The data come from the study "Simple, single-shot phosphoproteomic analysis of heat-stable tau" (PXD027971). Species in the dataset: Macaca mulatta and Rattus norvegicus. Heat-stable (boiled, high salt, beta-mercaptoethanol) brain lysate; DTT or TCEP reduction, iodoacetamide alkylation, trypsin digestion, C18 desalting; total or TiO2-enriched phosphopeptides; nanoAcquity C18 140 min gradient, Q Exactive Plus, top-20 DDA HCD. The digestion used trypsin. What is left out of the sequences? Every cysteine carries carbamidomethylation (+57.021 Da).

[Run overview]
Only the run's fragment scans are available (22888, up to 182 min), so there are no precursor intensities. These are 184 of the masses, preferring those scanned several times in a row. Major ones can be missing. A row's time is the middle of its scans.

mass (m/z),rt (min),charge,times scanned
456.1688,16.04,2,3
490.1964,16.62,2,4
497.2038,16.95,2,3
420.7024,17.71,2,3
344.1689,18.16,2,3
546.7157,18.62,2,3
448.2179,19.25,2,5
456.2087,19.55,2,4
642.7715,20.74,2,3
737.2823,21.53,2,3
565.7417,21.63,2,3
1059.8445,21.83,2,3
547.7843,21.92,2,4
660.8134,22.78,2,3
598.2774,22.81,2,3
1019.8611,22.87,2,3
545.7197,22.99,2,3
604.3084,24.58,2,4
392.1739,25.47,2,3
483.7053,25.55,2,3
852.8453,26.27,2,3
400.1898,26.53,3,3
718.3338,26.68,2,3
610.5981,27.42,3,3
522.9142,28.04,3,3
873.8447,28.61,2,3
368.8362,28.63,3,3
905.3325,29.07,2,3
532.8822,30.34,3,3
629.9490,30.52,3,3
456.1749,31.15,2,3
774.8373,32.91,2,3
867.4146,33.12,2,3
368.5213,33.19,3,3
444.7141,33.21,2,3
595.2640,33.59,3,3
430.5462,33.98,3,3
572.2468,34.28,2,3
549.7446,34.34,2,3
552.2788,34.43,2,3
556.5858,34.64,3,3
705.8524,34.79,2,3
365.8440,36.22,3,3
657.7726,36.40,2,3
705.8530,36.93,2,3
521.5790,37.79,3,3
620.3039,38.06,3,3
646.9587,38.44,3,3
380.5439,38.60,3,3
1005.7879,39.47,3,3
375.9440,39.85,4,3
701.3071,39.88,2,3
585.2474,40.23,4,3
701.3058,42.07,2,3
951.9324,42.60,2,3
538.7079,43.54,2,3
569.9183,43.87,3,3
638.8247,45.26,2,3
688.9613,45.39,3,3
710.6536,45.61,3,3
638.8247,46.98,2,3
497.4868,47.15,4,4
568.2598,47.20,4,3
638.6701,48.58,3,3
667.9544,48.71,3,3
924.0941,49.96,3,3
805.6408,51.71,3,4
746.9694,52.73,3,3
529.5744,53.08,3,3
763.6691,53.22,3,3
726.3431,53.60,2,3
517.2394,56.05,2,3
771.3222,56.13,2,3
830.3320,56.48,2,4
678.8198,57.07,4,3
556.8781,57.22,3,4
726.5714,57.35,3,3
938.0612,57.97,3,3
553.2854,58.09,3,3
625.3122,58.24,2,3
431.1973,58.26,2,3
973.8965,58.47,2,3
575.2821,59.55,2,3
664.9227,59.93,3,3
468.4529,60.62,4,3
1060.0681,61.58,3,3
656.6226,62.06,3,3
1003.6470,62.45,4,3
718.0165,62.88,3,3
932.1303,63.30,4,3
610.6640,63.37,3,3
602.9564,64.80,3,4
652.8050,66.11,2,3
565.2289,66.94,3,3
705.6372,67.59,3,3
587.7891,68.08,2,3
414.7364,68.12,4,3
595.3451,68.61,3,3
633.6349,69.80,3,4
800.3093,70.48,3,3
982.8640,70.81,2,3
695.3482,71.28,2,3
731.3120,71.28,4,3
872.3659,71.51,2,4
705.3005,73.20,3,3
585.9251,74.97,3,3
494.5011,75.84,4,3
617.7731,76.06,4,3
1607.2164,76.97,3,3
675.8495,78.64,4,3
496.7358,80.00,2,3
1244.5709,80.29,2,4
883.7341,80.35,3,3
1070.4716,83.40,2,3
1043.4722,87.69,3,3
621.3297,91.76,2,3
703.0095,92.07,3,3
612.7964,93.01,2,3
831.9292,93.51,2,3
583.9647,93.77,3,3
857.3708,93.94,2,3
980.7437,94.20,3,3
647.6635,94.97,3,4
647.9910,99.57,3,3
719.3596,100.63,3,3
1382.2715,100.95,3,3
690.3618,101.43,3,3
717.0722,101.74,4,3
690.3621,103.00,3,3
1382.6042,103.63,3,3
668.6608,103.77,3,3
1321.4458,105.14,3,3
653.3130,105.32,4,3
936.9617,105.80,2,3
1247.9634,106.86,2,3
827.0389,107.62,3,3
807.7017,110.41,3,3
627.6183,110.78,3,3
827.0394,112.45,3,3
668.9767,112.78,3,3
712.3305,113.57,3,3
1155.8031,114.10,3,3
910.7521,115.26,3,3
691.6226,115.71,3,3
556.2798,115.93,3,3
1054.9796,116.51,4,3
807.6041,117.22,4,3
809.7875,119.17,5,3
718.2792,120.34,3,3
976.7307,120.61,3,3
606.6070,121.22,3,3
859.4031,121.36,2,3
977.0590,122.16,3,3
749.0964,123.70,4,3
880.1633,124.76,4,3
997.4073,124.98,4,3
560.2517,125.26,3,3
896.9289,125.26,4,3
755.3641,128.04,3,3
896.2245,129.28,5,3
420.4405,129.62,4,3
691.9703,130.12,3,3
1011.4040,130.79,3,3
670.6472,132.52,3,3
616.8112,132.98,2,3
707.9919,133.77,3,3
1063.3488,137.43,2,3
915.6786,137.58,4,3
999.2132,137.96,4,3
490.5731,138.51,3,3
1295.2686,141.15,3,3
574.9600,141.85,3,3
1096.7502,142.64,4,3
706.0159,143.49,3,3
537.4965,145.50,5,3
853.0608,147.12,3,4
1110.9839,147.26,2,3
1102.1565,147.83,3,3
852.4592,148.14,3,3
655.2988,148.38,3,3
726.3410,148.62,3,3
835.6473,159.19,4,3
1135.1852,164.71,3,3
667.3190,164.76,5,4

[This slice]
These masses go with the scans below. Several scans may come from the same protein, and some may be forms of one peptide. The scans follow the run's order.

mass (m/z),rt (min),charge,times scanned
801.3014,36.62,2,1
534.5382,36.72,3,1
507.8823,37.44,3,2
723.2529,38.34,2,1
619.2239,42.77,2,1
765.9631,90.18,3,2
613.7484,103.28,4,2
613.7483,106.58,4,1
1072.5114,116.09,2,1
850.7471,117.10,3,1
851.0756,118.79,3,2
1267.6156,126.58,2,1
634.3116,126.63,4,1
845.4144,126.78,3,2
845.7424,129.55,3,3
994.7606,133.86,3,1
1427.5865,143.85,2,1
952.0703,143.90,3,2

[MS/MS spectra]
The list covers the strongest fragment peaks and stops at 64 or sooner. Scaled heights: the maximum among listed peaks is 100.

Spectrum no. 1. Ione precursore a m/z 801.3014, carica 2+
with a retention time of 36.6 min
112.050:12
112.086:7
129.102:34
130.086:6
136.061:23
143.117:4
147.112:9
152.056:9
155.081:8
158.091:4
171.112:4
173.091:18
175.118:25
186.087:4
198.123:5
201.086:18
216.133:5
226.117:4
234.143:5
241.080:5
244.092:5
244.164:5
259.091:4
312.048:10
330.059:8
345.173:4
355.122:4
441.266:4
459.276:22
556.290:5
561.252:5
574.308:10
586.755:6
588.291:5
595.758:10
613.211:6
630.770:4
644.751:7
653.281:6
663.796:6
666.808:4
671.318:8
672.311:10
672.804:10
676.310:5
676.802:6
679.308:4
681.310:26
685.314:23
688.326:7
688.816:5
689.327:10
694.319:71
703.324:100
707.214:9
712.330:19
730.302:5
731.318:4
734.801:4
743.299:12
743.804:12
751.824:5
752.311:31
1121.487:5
Best hit: KSS[+79.9663]TS[+79.9663]FDDDAGRR (likely) or KSS[+79.9663]T[+79.9663]SFDDDAGRR (long shot)
Localization is not certain.
From: Protein piccolo (Pclo, Q9JKS6, Rattus norvegicus)
Peak identities (first sequence): 175.118: y1+, 459.276: y4+, 574.308: y5+, 689.327: y6+, 345.173: y6++, 216.133: b2+, 158.091: y1-NH3+, 441.266: y4-H2O+, 556.290: y5-H2O+, 671.318: y6-H2O+, 672.311: y6-NH3+, 1121.487: y10-H3PO4+, 561.252: y10-H3PO4++, 644.751: y11-H3PO4++, 198.123: b2-H2O+, 752.311: precursor-H3PO4++, 244.092: int DAG, 112.086: R-NH3 immonium

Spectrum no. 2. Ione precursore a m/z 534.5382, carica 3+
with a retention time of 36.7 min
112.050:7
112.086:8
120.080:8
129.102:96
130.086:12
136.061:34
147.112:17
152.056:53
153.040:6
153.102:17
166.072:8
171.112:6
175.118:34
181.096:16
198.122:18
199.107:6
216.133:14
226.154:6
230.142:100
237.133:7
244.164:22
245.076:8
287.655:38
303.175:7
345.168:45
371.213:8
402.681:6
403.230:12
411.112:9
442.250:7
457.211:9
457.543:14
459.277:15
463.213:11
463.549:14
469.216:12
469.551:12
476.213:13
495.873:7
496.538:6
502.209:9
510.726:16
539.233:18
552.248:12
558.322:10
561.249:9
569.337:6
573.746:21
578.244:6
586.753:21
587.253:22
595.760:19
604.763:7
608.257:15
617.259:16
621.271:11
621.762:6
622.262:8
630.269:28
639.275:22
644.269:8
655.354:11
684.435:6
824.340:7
Best hit: KSS[+79.9663]TS[+79.9663]FDDDAGRR (toss-up) or KS[+79.9663]STS[+79.9663]FDDDAGRR (toss-up)
Localization is not certain.
From: Protein piccolo (Pclo, Q9JKS6, Rattus norvegicus)
Peak identities (first sequence): 175.118: y1+, 459.277: y4+, 230.142: y4++, 287.655: y5++, 345.168: y6++, 402.681: y7++, 476.213: y8++, 216.133: b2+, 371.213: y3-NH3+, 442.250: y4-NH3+, 510.726: y9-H3PO4++, 561.249: y10-H3PO4++, 198.122: b2-H2O+, 199.107: b2-NH3+, 112.086: R-NH3 immonium, 120.080: F immonium

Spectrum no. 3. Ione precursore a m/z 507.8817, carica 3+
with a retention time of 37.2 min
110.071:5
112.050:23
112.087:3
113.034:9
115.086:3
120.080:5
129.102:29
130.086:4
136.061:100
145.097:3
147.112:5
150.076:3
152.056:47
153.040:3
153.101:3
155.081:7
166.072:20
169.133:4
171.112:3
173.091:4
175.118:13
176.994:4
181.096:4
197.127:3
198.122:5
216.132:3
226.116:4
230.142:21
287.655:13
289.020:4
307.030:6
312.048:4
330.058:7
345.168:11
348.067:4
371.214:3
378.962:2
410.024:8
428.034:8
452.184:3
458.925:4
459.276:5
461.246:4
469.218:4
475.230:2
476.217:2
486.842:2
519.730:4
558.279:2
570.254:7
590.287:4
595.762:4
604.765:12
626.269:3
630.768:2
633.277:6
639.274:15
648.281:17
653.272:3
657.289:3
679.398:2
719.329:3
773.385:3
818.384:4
Best hit: KSS[+79.9663]TSFDDDAGRR (very likely)
From: Protein piccolo (Pclo, Q9JKS6, Rattus norvegicus)
Peak identities: 175.118: y1+, 459.276: y4+, 230.142: y4++, 287.655: y5++, 345.168: y6++, 476.217: y8++, 519.730: y9++, 570.254: y10++, 216.132: b2+, 371.214: y3-NH3+, 604.765: y11-H3PO4++, 648.281: y12-H3PO4++, 198.122: b2-H2O+, 112.087: R-NH3 immonium, 120.080: F immonium

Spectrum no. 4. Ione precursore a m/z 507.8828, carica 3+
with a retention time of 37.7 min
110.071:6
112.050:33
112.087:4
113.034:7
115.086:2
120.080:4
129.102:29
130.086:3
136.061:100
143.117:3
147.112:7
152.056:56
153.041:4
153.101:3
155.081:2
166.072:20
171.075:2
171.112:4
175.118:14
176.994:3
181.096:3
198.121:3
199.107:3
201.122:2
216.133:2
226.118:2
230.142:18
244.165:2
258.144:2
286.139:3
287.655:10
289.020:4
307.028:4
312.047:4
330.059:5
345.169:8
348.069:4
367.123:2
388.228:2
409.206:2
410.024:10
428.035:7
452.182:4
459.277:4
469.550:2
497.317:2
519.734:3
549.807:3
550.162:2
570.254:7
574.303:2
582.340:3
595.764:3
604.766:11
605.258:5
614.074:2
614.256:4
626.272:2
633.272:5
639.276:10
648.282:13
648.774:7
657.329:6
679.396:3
The same precursor as scan 3. Recurring here: that scan's b2+, y1+, y4+, y4++, y5++, y6++, y9++ and y10++.
Best hit: KSS[+79.9663]TSFDDDAGRR (very likely)
From: Protein piccolo (Pclo, Q9JKS6, Rattus norvegicus)
Peak identities: 175.118: y1+, 459.277: y4+, 230.142: y4++, 574.303: y5+, 287.655: y5++, 345.169: y6++, 519.734: y9++, 570.254: y10++, 216.133: b2+, 604.766: y11-H3PO4++, 648.282: y12-H3PO4++, 198.121: b2-H2O+, 199.107: b2-NH3+, 112.087: R-NH3 immonium, 120.080: F immonium

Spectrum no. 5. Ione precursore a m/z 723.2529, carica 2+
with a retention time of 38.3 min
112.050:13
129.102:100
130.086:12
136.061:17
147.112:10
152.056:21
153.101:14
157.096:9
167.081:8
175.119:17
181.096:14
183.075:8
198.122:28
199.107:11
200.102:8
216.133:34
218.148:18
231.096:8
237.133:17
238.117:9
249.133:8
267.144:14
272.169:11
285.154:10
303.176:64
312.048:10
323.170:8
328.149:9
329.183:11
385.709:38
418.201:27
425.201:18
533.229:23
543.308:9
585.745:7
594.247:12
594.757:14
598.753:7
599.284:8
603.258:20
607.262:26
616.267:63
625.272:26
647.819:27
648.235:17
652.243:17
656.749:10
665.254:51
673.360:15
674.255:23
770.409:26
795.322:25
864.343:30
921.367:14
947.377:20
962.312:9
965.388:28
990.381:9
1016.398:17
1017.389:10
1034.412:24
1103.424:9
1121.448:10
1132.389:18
Best hit: KSS[+79.9663]TS[+79.9663]FDDDAGR (very likely)
From: Protein piccolo (Pclo, Q9JKS6, Rattus norvegicus)
Peak identities: 175.119: y1+, 303.176: y3+, 418.201: y4+, 533.229: y5+, 795.322: y7+, 962.312: y8+, 216.133: b2+, 864.343: y8-H3PO4+, 965.388: y9-H3PO4+, 1132.389: y10-H3PO4+, 198.122: b2-H2O+, 199.107: b2-NH3+, 285.154: b3-H3PO4+, 674.255: precursor-H3PO4++

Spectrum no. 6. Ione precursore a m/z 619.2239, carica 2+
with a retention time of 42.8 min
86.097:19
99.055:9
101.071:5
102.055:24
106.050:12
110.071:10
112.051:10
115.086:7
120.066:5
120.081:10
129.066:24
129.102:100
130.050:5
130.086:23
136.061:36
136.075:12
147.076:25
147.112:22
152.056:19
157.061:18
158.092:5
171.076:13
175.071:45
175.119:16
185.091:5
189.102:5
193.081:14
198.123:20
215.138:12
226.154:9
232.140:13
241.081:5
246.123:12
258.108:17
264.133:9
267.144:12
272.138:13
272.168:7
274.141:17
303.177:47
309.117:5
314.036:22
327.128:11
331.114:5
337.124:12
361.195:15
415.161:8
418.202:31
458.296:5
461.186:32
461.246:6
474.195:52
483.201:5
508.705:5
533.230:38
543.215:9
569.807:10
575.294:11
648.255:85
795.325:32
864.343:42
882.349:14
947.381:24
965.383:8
Against scan 5, the neutral mass is about 208.06 Da lighter. Shared peaks include scan 5's y1+, y3+, y4+, y5+ and y7+.
Best hit: SSTS[+79.9663]FDDDAGR (toss-up) or SST[+79.9663]SFDDDAGR (long shot)
Localization is not certain.
From: Protein piccolo (Pclo, Q9JKS6, Rattus norvegicus)
Peak identities (first sequence): 175.119: y1+, 232.140: y2+, 303.177: y3+, 418.202: y4+, 533.230: y5+, 648.255: y6+, 795.325: y7+, 175.071: b2+, 158.092: y1-NH3+, 864.343: y8-H3PO4+, 483.201: y9-H3PO4++, 157.061: b2-H2O+, 258.108: b3-H2O+, 147.076: a2+, 120.081: F immonium

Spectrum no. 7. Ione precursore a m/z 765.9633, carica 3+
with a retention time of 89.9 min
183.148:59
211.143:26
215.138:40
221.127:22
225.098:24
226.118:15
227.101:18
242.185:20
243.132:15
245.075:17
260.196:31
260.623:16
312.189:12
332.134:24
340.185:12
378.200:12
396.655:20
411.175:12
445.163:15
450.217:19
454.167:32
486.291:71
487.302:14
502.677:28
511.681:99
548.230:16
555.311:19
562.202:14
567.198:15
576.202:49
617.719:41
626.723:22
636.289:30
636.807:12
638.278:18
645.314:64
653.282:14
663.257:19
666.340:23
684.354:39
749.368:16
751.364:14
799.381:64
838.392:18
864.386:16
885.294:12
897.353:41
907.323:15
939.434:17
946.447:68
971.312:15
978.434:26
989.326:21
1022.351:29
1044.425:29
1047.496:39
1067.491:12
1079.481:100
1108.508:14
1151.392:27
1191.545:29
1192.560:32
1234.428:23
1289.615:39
Best hit: HSWHDEDDETFDES[+79.9663]PELK (near certain)
From: Protein piccolo (Pclo, Q9JKS6, Rattus norvegicus)
Peak identities: 260.196: y2+, 486.291: y4+, 653.282: y5+, 897.353: y7+, 1044.425: y8+, 225.098: b2+, 411.175: b3+, 548.230: b4+, 663.257: b5+, 332.134: b5++, 396.655: b6++, 907.323: b7+, 454.167: b7++, 1022.351: b8+, 511.681: b8++, 1151.392: b9+, 576.202: b9++, 626.723: b10++, 242.185: y2-H2O+, 555.311: y5-H3PO4+, 684.354: y6-H3PO4+, 799.381: y7-H3PO4+, 946.447: y8-H3PO4+, 1047.496: y9-H3PO4+, 445.163: b7-H2O++, 502.677: b8-H2O++, 567.198: b9-H2O++, 1234.428: b10-H2O+, 617.719: b10-H2O++, 215.138: int EL-CO, 227.101: int PE, 243.132: int EL, 245.075: int DE, 340.185: int PEL

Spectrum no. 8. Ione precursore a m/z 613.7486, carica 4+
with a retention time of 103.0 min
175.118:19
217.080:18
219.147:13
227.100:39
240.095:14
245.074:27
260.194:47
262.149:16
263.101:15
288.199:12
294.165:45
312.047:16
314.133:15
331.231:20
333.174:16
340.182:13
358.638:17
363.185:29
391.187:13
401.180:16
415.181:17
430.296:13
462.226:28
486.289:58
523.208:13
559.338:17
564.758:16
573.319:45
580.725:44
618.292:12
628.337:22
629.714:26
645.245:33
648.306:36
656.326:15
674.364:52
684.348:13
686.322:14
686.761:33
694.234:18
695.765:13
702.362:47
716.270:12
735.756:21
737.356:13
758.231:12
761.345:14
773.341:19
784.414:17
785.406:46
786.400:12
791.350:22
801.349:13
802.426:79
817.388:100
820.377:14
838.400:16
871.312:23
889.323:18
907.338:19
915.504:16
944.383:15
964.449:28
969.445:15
Best hit: RHS[+79.9663]WHDEDDETFDESPELK (near certain)
From: Protein piccolo (Pclo, Q9JKS6, Rattus norvegicus)
Peak identities: 260.194: y2+, 486.289: y4+, 573.319: y5+, 702.362: y6+, 817.388: y7+, 964.449: y8+, 294.165: b2+, 629.714: b9++, 694.234: b10++, 684.348: y6-H2O+, 363.185: b3-H3PO4+, 686.322: b5-H3PO4+, 801.349: b6-H3PO4+, 401.180: b6-H3PO4++, 523.208: b8-H3PO4++, 580.725: b9-H3PO4++, 645.245: b10-H3PO4++, 695.765: b11-H3PO4++, 735.756: b11-H2O++, 217.080: int ES, 227.100: int PE, 245.074: int DE, 263.101: int FD, 314.133: int ESP, 340.182: int PEL

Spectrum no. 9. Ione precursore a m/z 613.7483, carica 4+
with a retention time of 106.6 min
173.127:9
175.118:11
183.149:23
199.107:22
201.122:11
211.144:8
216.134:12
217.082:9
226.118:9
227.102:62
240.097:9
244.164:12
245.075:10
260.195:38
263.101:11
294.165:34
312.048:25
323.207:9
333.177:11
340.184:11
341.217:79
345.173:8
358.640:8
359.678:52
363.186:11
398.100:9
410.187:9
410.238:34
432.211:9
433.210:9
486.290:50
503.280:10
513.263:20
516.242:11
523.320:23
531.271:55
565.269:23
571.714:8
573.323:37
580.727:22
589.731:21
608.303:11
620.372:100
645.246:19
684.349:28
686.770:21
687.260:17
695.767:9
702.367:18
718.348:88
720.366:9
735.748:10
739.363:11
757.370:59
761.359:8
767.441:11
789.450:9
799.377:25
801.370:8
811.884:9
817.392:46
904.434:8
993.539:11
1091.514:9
Same precursor as scan 8, but 4 min later. Shared peaks include that scan's b2+, y2+, y4+, y5+, y6+ and y7+.
Best hit: RHS[+79.9663]WHDEDDETFDESPELK (very likely) or RHSWHDEDDET[+79.9663]FDESPELK (long shot)
Localization is not certain.
From: Protein piccolo (Pclo, Q9JKS6, Rattus norvegicus)
Peak identities (first sequence): 260.195: y2+, 486.290: y4+, 573.323: y5+, 702.367: y6+, 817.392: y7+, 294.165: b2+, 684.349: y6-H2O+, 799.377: y7-H2O+, 363.186: b3-H3PO4+, 580.727: b9-H3PO4++, 645.246: b10-H3PO4++, 695.767: b11-H3PO4++, 735.748: b11-H2O++, 340.184: int PEL

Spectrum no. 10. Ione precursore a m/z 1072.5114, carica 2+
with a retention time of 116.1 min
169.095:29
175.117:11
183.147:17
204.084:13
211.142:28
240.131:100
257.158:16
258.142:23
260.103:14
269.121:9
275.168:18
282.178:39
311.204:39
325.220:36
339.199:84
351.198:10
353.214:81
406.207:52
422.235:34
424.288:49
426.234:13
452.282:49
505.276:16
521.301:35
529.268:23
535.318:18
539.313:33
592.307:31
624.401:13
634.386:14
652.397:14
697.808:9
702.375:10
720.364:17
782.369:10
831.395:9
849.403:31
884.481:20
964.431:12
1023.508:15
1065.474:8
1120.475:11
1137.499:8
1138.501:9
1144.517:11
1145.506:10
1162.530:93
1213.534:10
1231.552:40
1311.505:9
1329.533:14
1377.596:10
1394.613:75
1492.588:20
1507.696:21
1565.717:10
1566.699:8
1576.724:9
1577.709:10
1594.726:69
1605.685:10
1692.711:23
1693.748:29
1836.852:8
Best hit: LPAAVSLYS[+79.9663]PTDEQSVMQK (very likely)
From: Protein piccolo (Pclo, Q9JKS6, Rattus norvegicus)
Peak identities: 275.168: y2+, 406.207: y3+, 505.276: y4+, 592.307: y5+, 720.364: y6+, 849.403: y7+, 964.431: y8+, 1065.474: y9+, 1162.530: y10+, 1329.533: y11+, 1492.588: y12+, 1692.711: y14+, 211.142: b2+, 282.178: b3+, 353.214: b4+, 452.282: b5+, 539.313: b6+, 652.397: b7+, 257.158: y2-H2O+, 258.142: y2-NH3+, 831.395: y7-H2O+, 1144.517: y10-H2O+, 1145.506: y10-NH3+, 1231.552: y11-H3PO4+, 1311.505: y11-H2O+, 1394.613: y12-H3PO4+, 697.808: y12-H3PO4++, 1507.696: y13-H3PO4+, 1594.726: y14-H3PO4+, 521.301: b6-H2O+, 634.386: b7-H2O+, 884.481: b9-H3PO4+, 183.147: a2+, 325.220: a4+, 424.288: a5+, 624.401: a7+, 1023.508: precursor-H3PO4++, 169.095: int PA, 240.131: int PAA, 260.103: int MQ, 339.199: int PAAV

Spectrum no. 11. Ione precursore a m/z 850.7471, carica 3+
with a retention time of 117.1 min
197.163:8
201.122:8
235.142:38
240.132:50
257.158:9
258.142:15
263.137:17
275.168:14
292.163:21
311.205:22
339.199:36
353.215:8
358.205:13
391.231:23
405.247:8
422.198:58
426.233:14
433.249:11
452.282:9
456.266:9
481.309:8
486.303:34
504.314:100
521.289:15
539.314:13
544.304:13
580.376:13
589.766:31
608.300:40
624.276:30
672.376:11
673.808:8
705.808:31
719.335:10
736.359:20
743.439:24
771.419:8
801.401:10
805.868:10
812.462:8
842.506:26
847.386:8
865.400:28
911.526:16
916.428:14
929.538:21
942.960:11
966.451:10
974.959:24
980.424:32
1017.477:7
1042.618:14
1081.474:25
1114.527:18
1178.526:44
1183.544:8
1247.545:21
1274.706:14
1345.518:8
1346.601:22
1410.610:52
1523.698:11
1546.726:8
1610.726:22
Best hit: VYKLPAAVSLYS[+79.9663]PTDEQSVM[+15.9949]QK (near certain)
From: Protein piccolo (Pclo, Q9JKS6, Rattus norvegicus)
Peak identities: 275.168: y2+, 608.300: y5+, 736.359: y6+, 865.400: y7+, 980.424: y8+, 1081.474: y9+, 1178.526: y10+, 589.766: y10++, 1345.518: y11+, 263.137: b2+, 391.231: b3+, 504.314: b4+, 743.439: b7+, 842.506: b8+, 929.538: b9+, 1042.618: b10+, 257.158: y2-H2O+, 258.142: y2-NH3+, 358.205: y3-CH4SO+, 544.304: y5-CH4SO+, 719.335: y6-NH3+, 801.401: y7-CH4SO+, 847.386: y7-H2O+, 916.428: y8-CH4SO+, 1017.477: y9-CH4SO+, 1114.527: y10-CH4SO+, 1247.545: y11-H3PO4+, 624.276: y11-H3PO4++, 1410.610: y12-H3PO4+, 705.808: y12-H3PO4++, 1523.698: y13-H3PO4+, 1610.726: y14-H3PO4+, 805.868: y14-H3PO4++, 974.959: y18-H3PO4++, 486.303: b4-H2O+, 911.526: b9-H2O+, 456.266: b9-H2O++, 1274.706: b12-H3PO4+, 235.142: a2+, 201.122: int SL, 240.132: int PAA, 292.163: int YK, 339.199: int PAAV, 353.215: int LPAA, 405.247: int YKL, 426.233: int PAAVS, 539.314: int PAAVSL

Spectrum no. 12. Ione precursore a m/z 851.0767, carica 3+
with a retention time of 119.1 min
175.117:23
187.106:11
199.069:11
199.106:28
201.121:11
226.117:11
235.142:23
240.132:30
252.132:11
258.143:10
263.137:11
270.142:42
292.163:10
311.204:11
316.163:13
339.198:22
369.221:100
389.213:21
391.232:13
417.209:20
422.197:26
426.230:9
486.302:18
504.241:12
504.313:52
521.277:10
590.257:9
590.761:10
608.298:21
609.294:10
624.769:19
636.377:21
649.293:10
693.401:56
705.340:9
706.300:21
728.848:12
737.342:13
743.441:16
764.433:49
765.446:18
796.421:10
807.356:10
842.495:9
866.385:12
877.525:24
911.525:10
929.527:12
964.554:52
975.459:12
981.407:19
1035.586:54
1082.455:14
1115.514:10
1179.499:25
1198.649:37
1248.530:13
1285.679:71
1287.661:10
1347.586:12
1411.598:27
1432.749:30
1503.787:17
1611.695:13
Against scan 11, the neutral mass is about 0.99 Da heavier. The peaks in common include scan 11's b2+, b3+, b4+, b7+, b8+, b9+ and y5+. Moved by the same mass: scan 11's y6+ to 737.342, y7+ to 866.385, y8+ to 981.407, y9+ to 1082.455, y10+ to 1179.499.
Best hit: VYKLPAAVSLY[+79.9663]SPTDEQ[+0.9840]SVM[+15.9949]QK (very likely)
From: Protein piccolo (Pclo, Q9JKS6, Rattus norvegicus)
Peak identities: 422.197: y3+, 521.277: y4+, 608.298: y5+, 737.342: y6+, 866.385: y7+, 981.407: y8+, 1082.455: y9+, 1179.499: y10+, 590.257: y10++, 263.137: b2+, 391.232: b3+, 504.313: b4+, 743.441: b7+, 842.495: b8+, 929.527: b9+, 258.143: y2-NH3+, 504.241: y4-NH3+, 1115.514: y10-CH4SO+, 1248.530: y11-H2O+, 624.769: y11-H2O++, 486.302: b4-H2O+, 911.525: b9-H2O+, 235.142: a2+, 240.132: int PAA, 339.198: int PAAV, 426.230: int PAAVS, 590.761: y10++ M+1

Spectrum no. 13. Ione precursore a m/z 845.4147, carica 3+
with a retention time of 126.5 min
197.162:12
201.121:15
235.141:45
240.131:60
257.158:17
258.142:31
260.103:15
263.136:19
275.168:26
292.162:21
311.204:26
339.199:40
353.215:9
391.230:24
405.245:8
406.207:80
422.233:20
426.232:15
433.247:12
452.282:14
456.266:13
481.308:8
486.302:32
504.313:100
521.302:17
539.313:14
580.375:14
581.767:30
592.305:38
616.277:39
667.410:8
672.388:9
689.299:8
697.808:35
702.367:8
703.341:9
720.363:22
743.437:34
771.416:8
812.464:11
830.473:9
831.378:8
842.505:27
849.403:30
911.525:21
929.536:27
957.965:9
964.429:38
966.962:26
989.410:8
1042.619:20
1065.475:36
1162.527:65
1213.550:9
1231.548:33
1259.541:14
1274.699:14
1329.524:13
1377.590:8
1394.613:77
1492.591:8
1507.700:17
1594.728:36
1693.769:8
Against scan 11, this peptide measures about 16.00 Da lighter. Recurring here: that scan's b2+, b3+, b4+, b7+, b8+, b9+, b10+ and y2+. Moved by the same mass: scan 11's y5+ to 592.305, y6+ to 720.363, y7+ to 849.403, y8+ to 964.429, y9+ to 1065.475.
Best hit: VYKLPAAVSLYS[+79.9663]PTDEQSVMQK (near certain)
From: Protein piccolo (Pclo, Q9JKS6, Rattus norvegicus)
Peak identities: 275.168: y2+, 406.207: y3+, 592.305: y5+, 720.363: y6+, 849.403: y7+, 964.429: y8+, 1065.475: y9+, 1162.527: y10+, 581.767: y10++, 1329.524: y11+, 1492.591: y12+, 263.136: b2+, 391.230: b3+, 504.313: b4+, 743.437: b7+, 842.505: b8+, 929.536: b9+, 1042.619: b10+, 257.158: y2-H2O+, 258.142: y2-NH3+, 703.341: y6-NH3+, 1231.548: y11-H3PO4+, 616.277: y11-H3PO4++, 1394.613: y12-H3PO4+, 697.808: y12-H3PO4++, 1507.700: y13-H3PO4+, 1594.728: y14-H3PO4+, 966.962: y18-H3PO4++, 486.302: b4-H2O+, 911.525: b9-H2O+, 456.266: b9-H2O++, 1274.699: b12-H3PO4+, 235.141: a2+, 201.121: int SL, 240.131: int PAA, 260.103: int MQ, 292.162: int YK, 339.199: int PAAV, 353.215: int LPAA, 405.245: int YKL, 426.232: int PAAVS, 539.313: int PAAVSL

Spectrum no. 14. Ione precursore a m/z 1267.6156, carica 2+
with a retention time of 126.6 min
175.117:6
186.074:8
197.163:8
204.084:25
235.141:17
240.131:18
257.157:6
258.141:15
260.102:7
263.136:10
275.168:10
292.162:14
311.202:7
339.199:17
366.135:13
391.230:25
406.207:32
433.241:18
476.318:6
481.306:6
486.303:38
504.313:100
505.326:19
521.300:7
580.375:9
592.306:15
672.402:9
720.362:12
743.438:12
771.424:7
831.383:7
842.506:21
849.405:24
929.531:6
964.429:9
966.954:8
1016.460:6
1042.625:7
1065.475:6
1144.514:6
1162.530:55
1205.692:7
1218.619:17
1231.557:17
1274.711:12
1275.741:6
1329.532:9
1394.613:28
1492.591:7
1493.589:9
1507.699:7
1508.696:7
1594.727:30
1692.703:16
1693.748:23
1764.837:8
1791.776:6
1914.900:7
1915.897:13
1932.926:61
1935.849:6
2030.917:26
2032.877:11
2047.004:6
Same neutral mass as scan 13, in a different charge state and at about the same time. The peaks in common include that scan's y5+, y6+, y7+, y8+, y9+, y10+, y11+ and y12+.
Best hit: VYKLPAAVSLYS[+79.9663]PTDEQSVMQK (near certain)
From: Protein piccolo (Pclo, Q9JKS6, Rattus norvegicus)
Peak identities: 275.168: y2+, 406.207: y3+, 592.306: y5+, 720.362: y6+, 849.405: y7+, 964.429: y8+, 1065.475: y9+, 1162.530: y10+, 1329.532: y11+, 1492.591: y12+, 1692.703: y14+, 1791.776: y15+, 2030.917: y18+, 263.136: b2+, 391.230: b3+, 504.313: b4+, 672.402: b6+, 743.438: b7+, 842.506: b8+, 929.531: b9+, 1042.625: b10+, 1205.692: b11+, 257.157: y2-H2O+, 258.141: y2-NH3+, 831.383: y7-H2O+, 1144.514: y10-H2O+, 1231.557: y11-H3PO4+, 1394.613: y12-H3PO4+, 1507.699: y13-H3PO4+, 1594.727: y14-H3PO4+, 1764.837: y16-H3PO4+, 1932.926: y18-H3PO4+, 966.954: y18-H3PO4++, 486.303: b4-H2O+, 1274.711: b12-H3PO4+, 235.141: a2+, 476.318: a4+, 1218.619: precursor-H3PO4++, 240.131: int PAA, 260.102: int MQ, 292.162: int YK, 339.199: int PAAV, 1493.589: y12+ M+1, 1508.696: y13-H3PO4+ M+1

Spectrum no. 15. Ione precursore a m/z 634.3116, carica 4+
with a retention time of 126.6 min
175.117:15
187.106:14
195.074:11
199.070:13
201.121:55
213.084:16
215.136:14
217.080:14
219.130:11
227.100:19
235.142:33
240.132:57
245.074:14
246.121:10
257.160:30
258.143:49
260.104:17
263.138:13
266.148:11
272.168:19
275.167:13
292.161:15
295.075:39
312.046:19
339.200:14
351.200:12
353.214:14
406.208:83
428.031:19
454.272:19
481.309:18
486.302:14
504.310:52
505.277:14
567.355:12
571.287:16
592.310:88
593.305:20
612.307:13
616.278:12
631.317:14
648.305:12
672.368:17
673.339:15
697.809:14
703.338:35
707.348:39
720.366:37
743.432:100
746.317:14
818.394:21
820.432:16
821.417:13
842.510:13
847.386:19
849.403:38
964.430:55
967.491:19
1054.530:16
Same neutral mass as scan 14, in a different charge state and at about the same time. Recurring here: scan 14's b7+, b8+, y2+, y3+, y5+, y6+, y7+ and y8+.
Best hit: VYKLPAAVSLYS[+79.9663]PTDEQSVMQK (very likely) or VYKLPAAVSLYSPT[+79.9663]DEQSVMQK (long shot) or VYKLPAAVS[+79.9663]LYSPTDEQSVMQK (long shot)
Localization is not certain.
From: Protein piccolo (Pclo, Q9JKS6, Rattus norvegicus)
Peak identities (first sequence): 275.167: y2+, 406.208: y3+, 505.277: y4+, 592.310: y5+, 720.366: y6+, 849.403: y7+, 964.430: y8+, 263.138: b2+, 504.310: b4+, 743.432: b7+, 842.510: b8+, 257.160: y2-H2O+, 258.143: y2-NH3+, 703.338: y6-NH3+, 616.278: y11-H3PO4++, 697.809: y12-H3PO4++, 847.386: y15-H3PO4++, 486.302: b4-H2O+, 235.142: a2+, 187.106: int VS, 199.070: int TD-H2O, 201.121: int SL, 217.080: int TD, 240.132: int PAA, 245.074: int DE, 260.104: int MQ, 292.161: int YK, 339.200: int PAAV, 353.214: int LPAA

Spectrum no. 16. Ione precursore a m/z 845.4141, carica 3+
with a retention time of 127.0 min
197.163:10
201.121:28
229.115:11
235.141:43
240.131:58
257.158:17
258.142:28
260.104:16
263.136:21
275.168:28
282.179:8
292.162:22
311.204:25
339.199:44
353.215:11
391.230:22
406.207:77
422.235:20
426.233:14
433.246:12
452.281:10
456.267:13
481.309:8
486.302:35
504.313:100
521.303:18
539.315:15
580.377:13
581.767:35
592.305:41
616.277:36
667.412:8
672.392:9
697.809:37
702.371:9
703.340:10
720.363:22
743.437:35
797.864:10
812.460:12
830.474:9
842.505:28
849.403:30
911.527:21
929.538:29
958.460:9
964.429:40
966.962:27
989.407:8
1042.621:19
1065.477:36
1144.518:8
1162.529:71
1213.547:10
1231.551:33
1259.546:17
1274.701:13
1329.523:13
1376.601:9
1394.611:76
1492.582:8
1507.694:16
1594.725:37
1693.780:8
Same precursor as scan 13. Shared peaks include that scan's y6+, y7+, y8+, y9+, y10+, y10++, y11+ and y12+.
Best hit: VYKLPAAVSLYS[+79.9663]PTDEQSVMQK (near certain)
From: Protein piccolo (Pclo, Q9JKS6, Rattus norvegicus)
Peak identities: 275.168: y2+, 406.207: y3+, 592.305: y5+, 720.363: y6+, 849.403: y7+, 964.429: y8+, 1065.477: y9+, 1162.529: y10+, 581.767: y10++, 1329.523: y11+, 1492.582: y12+, 263.136: b2+, 391.230: b3+, 504.313: b4+, 743.437: b7+, 842.505: b8+, 929.538: b9+, 1042.621: b10+, 257.158: y2-H2O+, 258.142: y2-NH3+, 703.340: y6-NH3+, 1144.518: y10-H2O+, 1231.551: y11-H3PO4+, 616.277: y11-H3PO4++, 1394.611: y12-H3PO4+, 697.809: y12-H3PO4++, 1507.694: y13-H3PO4+, 1594.725: y14-H3PO4+, 797.864: y14-H3PO4++, 1693.780: y15-H3PO4+, 966.962: y18-H3PO4++, 486.302: b4-H2O+, 911.527: b9-H2O+, 456.267: b9-H2O++, 1274.701: b12-H3PO4+, 235.141: a2+, 201.121: int SL, 240.131: int PAA, 260.104: int MQ, 282.179: int LPA, 292.162: int YK, 339.199: int PAAV, 353.215: int LPAA, 426.233: int PAAVS, 539.315: int PAAVSL

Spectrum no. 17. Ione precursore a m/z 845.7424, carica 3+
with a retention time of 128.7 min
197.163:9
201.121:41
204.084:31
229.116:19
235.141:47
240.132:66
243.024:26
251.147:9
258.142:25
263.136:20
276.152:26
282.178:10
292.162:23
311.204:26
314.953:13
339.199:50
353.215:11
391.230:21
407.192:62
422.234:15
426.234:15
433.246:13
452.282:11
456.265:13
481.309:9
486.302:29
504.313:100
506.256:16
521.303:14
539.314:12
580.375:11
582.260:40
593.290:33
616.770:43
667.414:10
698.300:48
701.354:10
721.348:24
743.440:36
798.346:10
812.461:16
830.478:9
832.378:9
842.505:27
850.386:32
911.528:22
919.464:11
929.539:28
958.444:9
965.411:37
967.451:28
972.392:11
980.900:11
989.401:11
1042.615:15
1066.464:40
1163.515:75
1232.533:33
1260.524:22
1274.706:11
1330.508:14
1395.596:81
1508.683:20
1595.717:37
Relative to scan 13, the neutral mass is about 0.98 Da heavier. Shared peaks include that scan's b2+, b3+, b4+, b7+, b8+, b9+ and b10+. Shifted by that mass: that scan's y2+ to 276.152, y3+ to 407.192, y5+ to 593.290, y6+ to 721.348, y7+ to 850.386.
Best hit: VYKLPAAVSLYSPT[+79.9663]DEQSVMQ[+0.9840]K (very likely)
From: Protein piccolo (Pclo, Q9JKS6, Rattus norvegicus)
Peak identities: 276.152: y2+, 407.192: y3+, 506.256: y4+, 593.290: y5+, 721.348: y6+, 850.386: y7+, 965.411: y8+, 1330.508: y11+, 263.136: b2+, 391.230: b3+, 504.313: b4+, 743.440: b7+, 842.505: b8+, 929.539: b9+, 1042.615: b10+, 258.142: y2-H2O+, 832.378: y7-H2O+, 1232.533: y11-H3PO4+, 616.770: y11-H3PO4++, 1395.596: y12-H3PO4+, 698.300: y12-H3PO4++, 1508.683: y13-H3PO4+, 1595.717: y14-H3PO4+, 967.451: y18-H3PO4++, 486.302: b4-H2O+, 911.528: b9-H2O+, 456.265: b9-H2O++, 1274.706: b12-H2O+, 235.141: a2+, 201.121: int SL, 240.132: int PAA, 282.178: int LPA, 292.162: int YK, 339.199: int PAAV, 353.215: int LPAA, 426.234: int PAAVS, 539.314: int PAAVSL

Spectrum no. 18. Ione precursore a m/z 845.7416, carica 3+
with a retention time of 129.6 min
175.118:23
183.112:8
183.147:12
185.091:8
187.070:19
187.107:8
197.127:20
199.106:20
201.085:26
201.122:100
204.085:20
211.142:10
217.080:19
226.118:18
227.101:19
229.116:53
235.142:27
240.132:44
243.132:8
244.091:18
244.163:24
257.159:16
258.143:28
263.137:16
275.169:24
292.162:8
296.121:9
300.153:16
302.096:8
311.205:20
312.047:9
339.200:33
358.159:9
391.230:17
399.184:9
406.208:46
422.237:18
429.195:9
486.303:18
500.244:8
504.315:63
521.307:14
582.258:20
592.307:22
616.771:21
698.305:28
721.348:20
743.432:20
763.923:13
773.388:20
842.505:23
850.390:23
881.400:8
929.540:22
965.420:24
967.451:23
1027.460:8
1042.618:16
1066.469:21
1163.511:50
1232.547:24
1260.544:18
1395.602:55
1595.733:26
Same precursor as scan 17. A modification may sit on another residue here, which would move the fragments between the two sites. Shared peaks include that scan's b4+, b7+, b8+, b9+, b10+, y6+, y7+ and y8+.
Best hit: VYKLPAAVSLY[+79.9663]SPTDEQ[+0.9840]SVMQK (very likely)
From: Protein piccolo (Pclo, Q9JKS6, Rattus norvegicus)
Peak identities: 275.169: y2+, 406.208: y3+, 592.307: y5+, 721.348: y6+, 850.390: y7+, 965.420: y8+, 1066.469: y9+, 1163.511: y10+, 582.258: y10++, 263.137: b2+, 391.230: b3+, 504.315: b4+, 743.432: b7+, 842.505: b8+, 929.540: b9+, 1042.618: b10+, 257.159: y2-H2O+, 258.143: y2-NH3+, 1232.547: y11-H2O+, 616.771: y11-H2O++, 486.303: b4-H2O+, 235.142: a2+, 240.132: int PAA, 339.200: int PAAV

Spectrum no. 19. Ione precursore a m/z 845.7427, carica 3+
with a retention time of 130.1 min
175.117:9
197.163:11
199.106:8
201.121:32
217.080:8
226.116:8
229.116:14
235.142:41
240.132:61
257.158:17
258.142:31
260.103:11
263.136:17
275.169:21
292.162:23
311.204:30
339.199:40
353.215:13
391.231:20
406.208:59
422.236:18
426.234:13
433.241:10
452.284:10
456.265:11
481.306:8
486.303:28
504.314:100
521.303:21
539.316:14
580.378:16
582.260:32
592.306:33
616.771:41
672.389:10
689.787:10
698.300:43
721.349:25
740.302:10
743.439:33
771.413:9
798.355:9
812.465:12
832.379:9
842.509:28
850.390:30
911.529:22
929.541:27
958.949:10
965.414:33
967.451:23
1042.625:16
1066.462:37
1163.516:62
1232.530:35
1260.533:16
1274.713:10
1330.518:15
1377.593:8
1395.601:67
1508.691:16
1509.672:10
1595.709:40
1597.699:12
The same precursor as scan 17. A modification may sit on another residue here, which would move the fragments between the two sites. Recurring here: that scan's b4+, b7+, b8+, b9+, b10+, y6+, y7+ and y8+.
Best hit: VYKLPAAVSLY[+79.9663]SPTDEQ[+0.9840]SVMQK (very likely)
From: Protein piccolo (Pclo, Q9JKS6, Rattus norvegicus)
Peak identities: 275.169: y2+, 406.208: y3+, 592.306: y5+, 721.349: y6+, 850.390: y7+, 965.414: y8+, 1066.462: y9+, 1163.516: y10+, 582.260: y10++, 263.136: b2+, 391.231: b3+, 504.314: b4+, 743.439: b7+, 842.509: b8+, 929.541: b9+, 1042.625: b10+, 257.158: y2-H2O+, 258.142: y2-NH3+, 832.379: y7-H2O+, 1232.530: y11-H2O+, 616.771: y11-H2O++, 486.303: b4-H2O+, 911.529: b9-H2O+, 456.265: b9-H2O++, 235.142: a2+, 199.106: int PT, 201.121: int SL, 217.080: int TD, 240.132: int PAA, 260.103: int MQ, 292.162: int YK, 339.199: int PAAV, 353.215: int LPAA, 426.234: int PAAVS, 539.316: int PAAVSL

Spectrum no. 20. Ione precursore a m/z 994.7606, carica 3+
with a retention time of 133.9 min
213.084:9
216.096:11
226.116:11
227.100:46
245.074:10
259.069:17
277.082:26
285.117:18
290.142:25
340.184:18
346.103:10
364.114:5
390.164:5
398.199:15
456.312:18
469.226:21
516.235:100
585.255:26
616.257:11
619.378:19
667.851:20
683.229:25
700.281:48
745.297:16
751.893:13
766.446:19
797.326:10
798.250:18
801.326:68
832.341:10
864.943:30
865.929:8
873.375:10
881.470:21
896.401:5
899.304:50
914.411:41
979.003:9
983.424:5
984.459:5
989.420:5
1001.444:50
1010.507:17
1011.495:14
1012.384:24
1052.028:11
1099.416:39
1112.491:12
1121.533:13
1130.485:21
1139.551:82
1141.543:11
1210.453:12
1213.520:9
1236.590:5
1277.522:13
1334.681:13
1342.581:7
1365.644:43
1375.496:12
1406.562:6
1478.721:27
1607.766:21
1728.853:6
Best hit: KTILYFDEEPELEM[+15.9949]ESLTDS[+79.9663]PEDR (very likely)
From: Protein piccolo (Pclo, Q9JKS6, Rattus norvegicus)
Peak identities: 290.142: y2+, 516.235: y4+, 683.229: y5+, 798.250: y6+, 899.304: y7+, 1012.384: y8+, 1099.416: y9+, 1375.496: y11+, 456.312: b4+, 619.378: b5+, 766.446: b6+, 881.470: b7+, 1010.507: b8+, 1139.551: b9+, 1236.590: b10+, 1365.644: b11+, 1478.721: b12+, 1607.766: b13+, 585.255: y5-H3PO4+, 700.281: y6-H3PO4+, 801.326: y7-H3PO4+, 914.411: y8-H3PO4+, 1001.444: y9-H3PO4+, 1130.485: y10-H3PO4+, 1210.453: y10-H2O+, 1277.522: y11-H3PO4+, 1406.562: y12-H3PO4+, 873.375: y15-H3PO4++, 1121.533: b9-H2O+, 227.100: int EP, 245.074: int DE, 277.082: int EM[+15.9949], 340.184: int PEL, 346.103: int M[+15.9949]ES-H2O, 364.114: int M[+15.9949]ES, 390.164: int LEM[+15.9949], 469.226: int EPEL, 616.257: int PELEM[+15.9949], 745.297: int PELEM[+15.9949]E

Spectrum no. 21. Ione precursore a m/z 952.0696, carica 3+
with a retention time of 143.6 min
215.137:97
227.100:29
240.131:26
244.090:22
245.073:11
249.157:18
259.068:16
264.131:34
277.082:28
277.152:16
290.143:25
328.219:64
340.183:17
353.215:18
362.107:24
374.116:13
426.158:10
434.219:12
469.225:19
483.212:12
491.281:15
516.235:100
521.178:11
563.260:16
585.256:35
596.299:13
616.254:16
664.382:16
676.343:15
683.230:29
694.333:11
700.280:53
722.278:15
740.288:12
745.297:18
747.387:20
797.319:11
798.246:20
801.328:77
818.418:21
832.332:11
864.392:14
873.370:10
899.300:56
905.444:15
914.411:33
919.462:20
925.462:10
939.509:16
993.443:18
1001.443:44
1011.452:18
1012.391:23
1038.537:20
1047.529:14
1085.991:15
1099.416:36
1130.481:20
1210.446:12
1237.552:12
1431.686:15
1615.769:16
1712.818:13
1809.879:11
Relative to scan 20, the neutral mass is about 128.07 Da lighter. The peaks in common include scan 20's y2+, y4+, y5+, y7+, y8+ and y9+. Shifted by that mass: scan 20's b11+ to 1237.552 (b10+ here).
Best hit: TILYFDEEPELEM[+15.9949]ESLTDS[+79.9663]PEDR (near certain)
From: Protein piccolo (Pclo, Q9JKS6, Rattus norvegicus)
Peak identities: 290.143: y2+, 516.235: y4+, 683.230: y5+, 899.300: y7+, 1012.391: y8+, 1099.416: y9+, 215.137: b2+, 328.219: b3+, 491.281: b4+, 1011.452: b8+, 1237.552: b10+, 585.256: y5-H3PO4+, 700.280: y6-H3PO4+, 801.328: y7-H3PO4+, 914.411: y8-H3PO4+, 1001.443: y9-H3PO4+, 1130.481: y10-H3PO4+, 1210.446: y10-H2O+, 873.370: y15-H3PO4++, 993.443: b8-H2O+, 227.100: int EP, 245.073: int DE, 249.157: int LY-CO, 277.082: int EM[+15.9949], 277.152: int LY, 340.183: int PEL, 374.116: int DEE, 426.158: int YFD, 469.225: int EPEL, 521.178: int FDEE, 616.254: int PELEM[+15.9949], 745.297: int PELEM[+15.9949]E

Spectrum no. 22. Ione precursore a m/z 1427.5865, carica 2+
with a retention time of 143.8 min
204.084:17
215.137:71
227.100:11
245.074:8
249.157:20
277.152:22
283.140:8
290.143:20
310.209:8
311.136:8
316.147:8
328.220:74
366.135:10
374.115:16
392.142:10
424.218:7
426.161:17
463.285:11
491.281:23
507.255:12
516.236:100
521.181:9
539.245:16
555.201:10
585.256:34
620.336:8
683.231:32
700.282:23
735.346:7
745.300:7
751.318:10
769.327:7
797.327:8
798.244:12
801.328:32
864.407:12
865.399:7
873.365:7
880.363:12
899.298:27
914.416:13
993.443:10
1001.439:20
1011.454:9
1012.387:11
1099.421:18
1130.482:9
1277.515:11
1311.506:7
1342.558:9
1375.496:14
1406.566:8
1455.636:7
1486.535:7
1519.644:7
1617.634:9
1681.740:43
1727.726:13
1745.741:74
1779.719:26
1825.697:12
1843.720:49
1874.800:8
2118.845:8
Same neutral mass as scan 21, at another charge and at about the same time. Recurring here: scan 21's b4+, b8+, y2+, y4+, y5+, y7+, y8+ and y9+.
Best hit: TILYFDEEPELEM[+15.9949]ESLTDS[+79.9663]PEDR (very likely)
From: Protein piccolo (Pclo, Q9JKS6, Rattus norvegicus)
Peak identities: 290.143: y2+, 516.236: y4+, 683.231: y5+, 899.298: y7+, 1012.387: y8+, 1099.421: y9+, 1375.496: y11+, 1843.720: y15+, 215.137: b2+, 328.220: b3+, 491.281: b4+, 1011.454: b8+, 585.256: y5-H3PO4+, 700.282: y6-H3PO4+, 801.328: y7-H3PO4+, 914.416: y8-H3PO4+, 1001.439: y9-H3PO4+, 1130.482: y10-H3PO4+, 1277.515: y11-H3PO4+, 1406.566: y12-H3PO4+, 1486.535: y12-H2O+, 1519.644: y13-H3PO4+, 1745.741: y15-H3PO4+, 1779.719: y15-CH4SO+, 1825.697: y15-H2O+, 873.365: y15-H3PO4++, 2118.845: y18-H3PO4+, 1311.506: y21-H2O++, 310.209: b3-H2O+, 620.336: b5-H2O+, 864.407: b7-H2O+, 993.443: b8-H2O+, 463.285: a4+, 227.100: int EP, 245.074: int DE, 249.157: int LY-CO, 277.152: int LY, 283.140: int YF-CO, 311.136: int YF, 374.115: int DEE, 392.142: int FDE, 424.218: int LYF, 426.161: int YFD, 521.181: int FDEE, 539.245: int LYFD, 555.201: int YFDE, 745.300: int PELEM[+15.9949]E

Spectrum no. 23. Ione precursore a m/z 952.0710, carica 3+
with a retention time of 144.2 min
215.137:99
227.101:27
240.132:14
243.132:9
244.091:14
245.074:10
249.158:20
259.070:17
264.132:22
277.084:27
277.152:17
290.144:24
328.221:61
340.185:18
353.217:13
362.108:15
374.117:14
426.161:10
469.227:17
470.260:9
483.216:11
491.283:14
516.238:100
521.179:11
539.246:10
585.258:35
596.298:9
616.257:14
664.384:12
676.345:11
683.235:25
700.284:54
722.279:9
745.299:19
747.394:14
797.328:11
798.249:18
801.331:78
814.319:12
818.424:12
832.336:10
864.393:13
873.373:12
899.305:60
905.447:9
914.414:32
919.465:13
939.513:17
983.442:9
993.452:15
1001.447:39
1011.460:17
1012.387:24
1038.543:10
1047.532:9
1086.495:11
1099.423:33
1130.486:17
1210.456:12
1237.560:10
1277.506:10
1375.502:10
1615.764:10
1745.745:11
Same precursor as scan 21. Shared peaks include scan 21's b8+, b10+, y2+, y4+, y5+, y7+, y8+ and y9+.
Best hit: TILYFDEEPELEM[+15.9949]ESLTDS[+79.9663]PEDR (near certain)
From: Protein piccolo (Pclo, Q9JKS6, Rattus norvegicus)
Peak identities: 290.144: y2+, 516.238: y4+, 683.235: y5+, 899.305: y7+, 1012.387: y8+, 1099.423: y9+, 1375.502: y11+, 215.137: b2+, 328.221: b3+, 491.283: b4+, 1011.460: b8+, 1237.560: b10+, 585.258: y5-H3PO4+, 700.284: y6-H3PO4+, 801.331: y7-H3PO4+, 914.414: y8-H3PO4+, 1001.447: y9-H3PO4+, 1130.486: y10-H3PO4+, 1210.456: y10-H2O+, 1745.745: y15-H3PO4+, 873.373: y15-H3PO4++, 993.452: b8-H2O+, 227.101: int EP, 243.132: int EL, 245.074: int DE, 249.158: int LY-CO, 277.084: int EM[+15.9949], 277.152: int LY, 340.185: int PEL, 374.117: int DEE, 426.161: int YFD, 469.227: int EPEL, 539.246: int LYFD, 616.257: int PELEM[+15.9949], 745.299: int PELEM[+15.9949]E

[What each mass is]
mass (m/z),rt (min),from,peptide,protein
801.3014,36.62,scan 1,KSS[+79.9663]TS[+79.9663]FDDDAGRR (site uncertain),Pclo
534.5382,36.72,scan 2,KSS[+79.9663]TS[+79.9663]FDDDAGRR (site uncertain),Pclo
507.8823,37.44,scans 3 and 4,KSS[+79.9663]TSFDDDAGRR,Pclo
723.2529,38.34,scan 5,KSS[+79.9663]TS[+79.9663]FDDDAGR,Pclo
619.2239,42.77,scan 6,SSTS[+79.9663]FDDDAGR (site uncertain),Pclo
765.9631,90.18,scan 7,HSWHDEDDETFDES[+79.9663]PELK,Pclo
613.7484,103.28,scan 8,RHS[+79.9663]WHDEDDETFDESPELK,Pclo
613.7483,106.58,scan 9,RHS[+79.9663]WHDEDDETFDESPELK (site uncertain),Pclo
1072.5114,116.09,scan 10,LPAAVSLYS[+79.9663]PTDEQSVMQK,Pclo
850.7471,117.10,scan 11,VYKLPAAVSLYS[+79.9663]PTDEQSVM[+15.9949]QK,Pclo
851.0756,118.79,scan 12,VYKLPAAVSLY[+79.9663]SPTDEQ[+0.9840]SVM[+15.9949]QK,Pclo
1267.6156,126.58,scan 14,VYKLPAAVSLYS[+79.9663]PTDEQSVMQK,Pclo
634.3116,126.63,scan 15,VYKLPAAVSLYS[+79.9663]PTDEQSVMQK (site uncertain),Pclo
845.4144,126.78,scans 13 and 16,VYKLPAAVSLYS[+79.9663]PTDEQSVMQK,Pclo
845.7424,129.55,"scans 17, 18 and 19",VYKLPAAVSLYSPT[+79.9663]DEQSVMQ[+0.9840]K,Pclo
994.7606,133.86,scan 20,KTILYFDEEPELEM[+15.9949]ESLTDS[+79.9663]PEDR,Pclo
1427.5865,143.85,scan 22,TILYFDEEPELEM[+15.9949]ESLTDS[+79.9663]PEDR,Pclo
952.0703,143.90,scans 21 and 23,TILYFDEEPELEM[+15.9949]ESLTDS[+79.9663]PEDR,Pclo

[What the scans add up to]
- Scans 1, 2, 3, 4, 5, 6, 7, 8, 9, 10, 11, 12, 13, 14, 15, 16, 17, 18, 19, 20, 21, 22 and 23: 9 peptides of Protein piccolo (Pclo, Q9JKS6, Rattus norvegicus). These scans cover residues 1561-1591, 1635-1658 and 1830-1851 of its 5085 residues.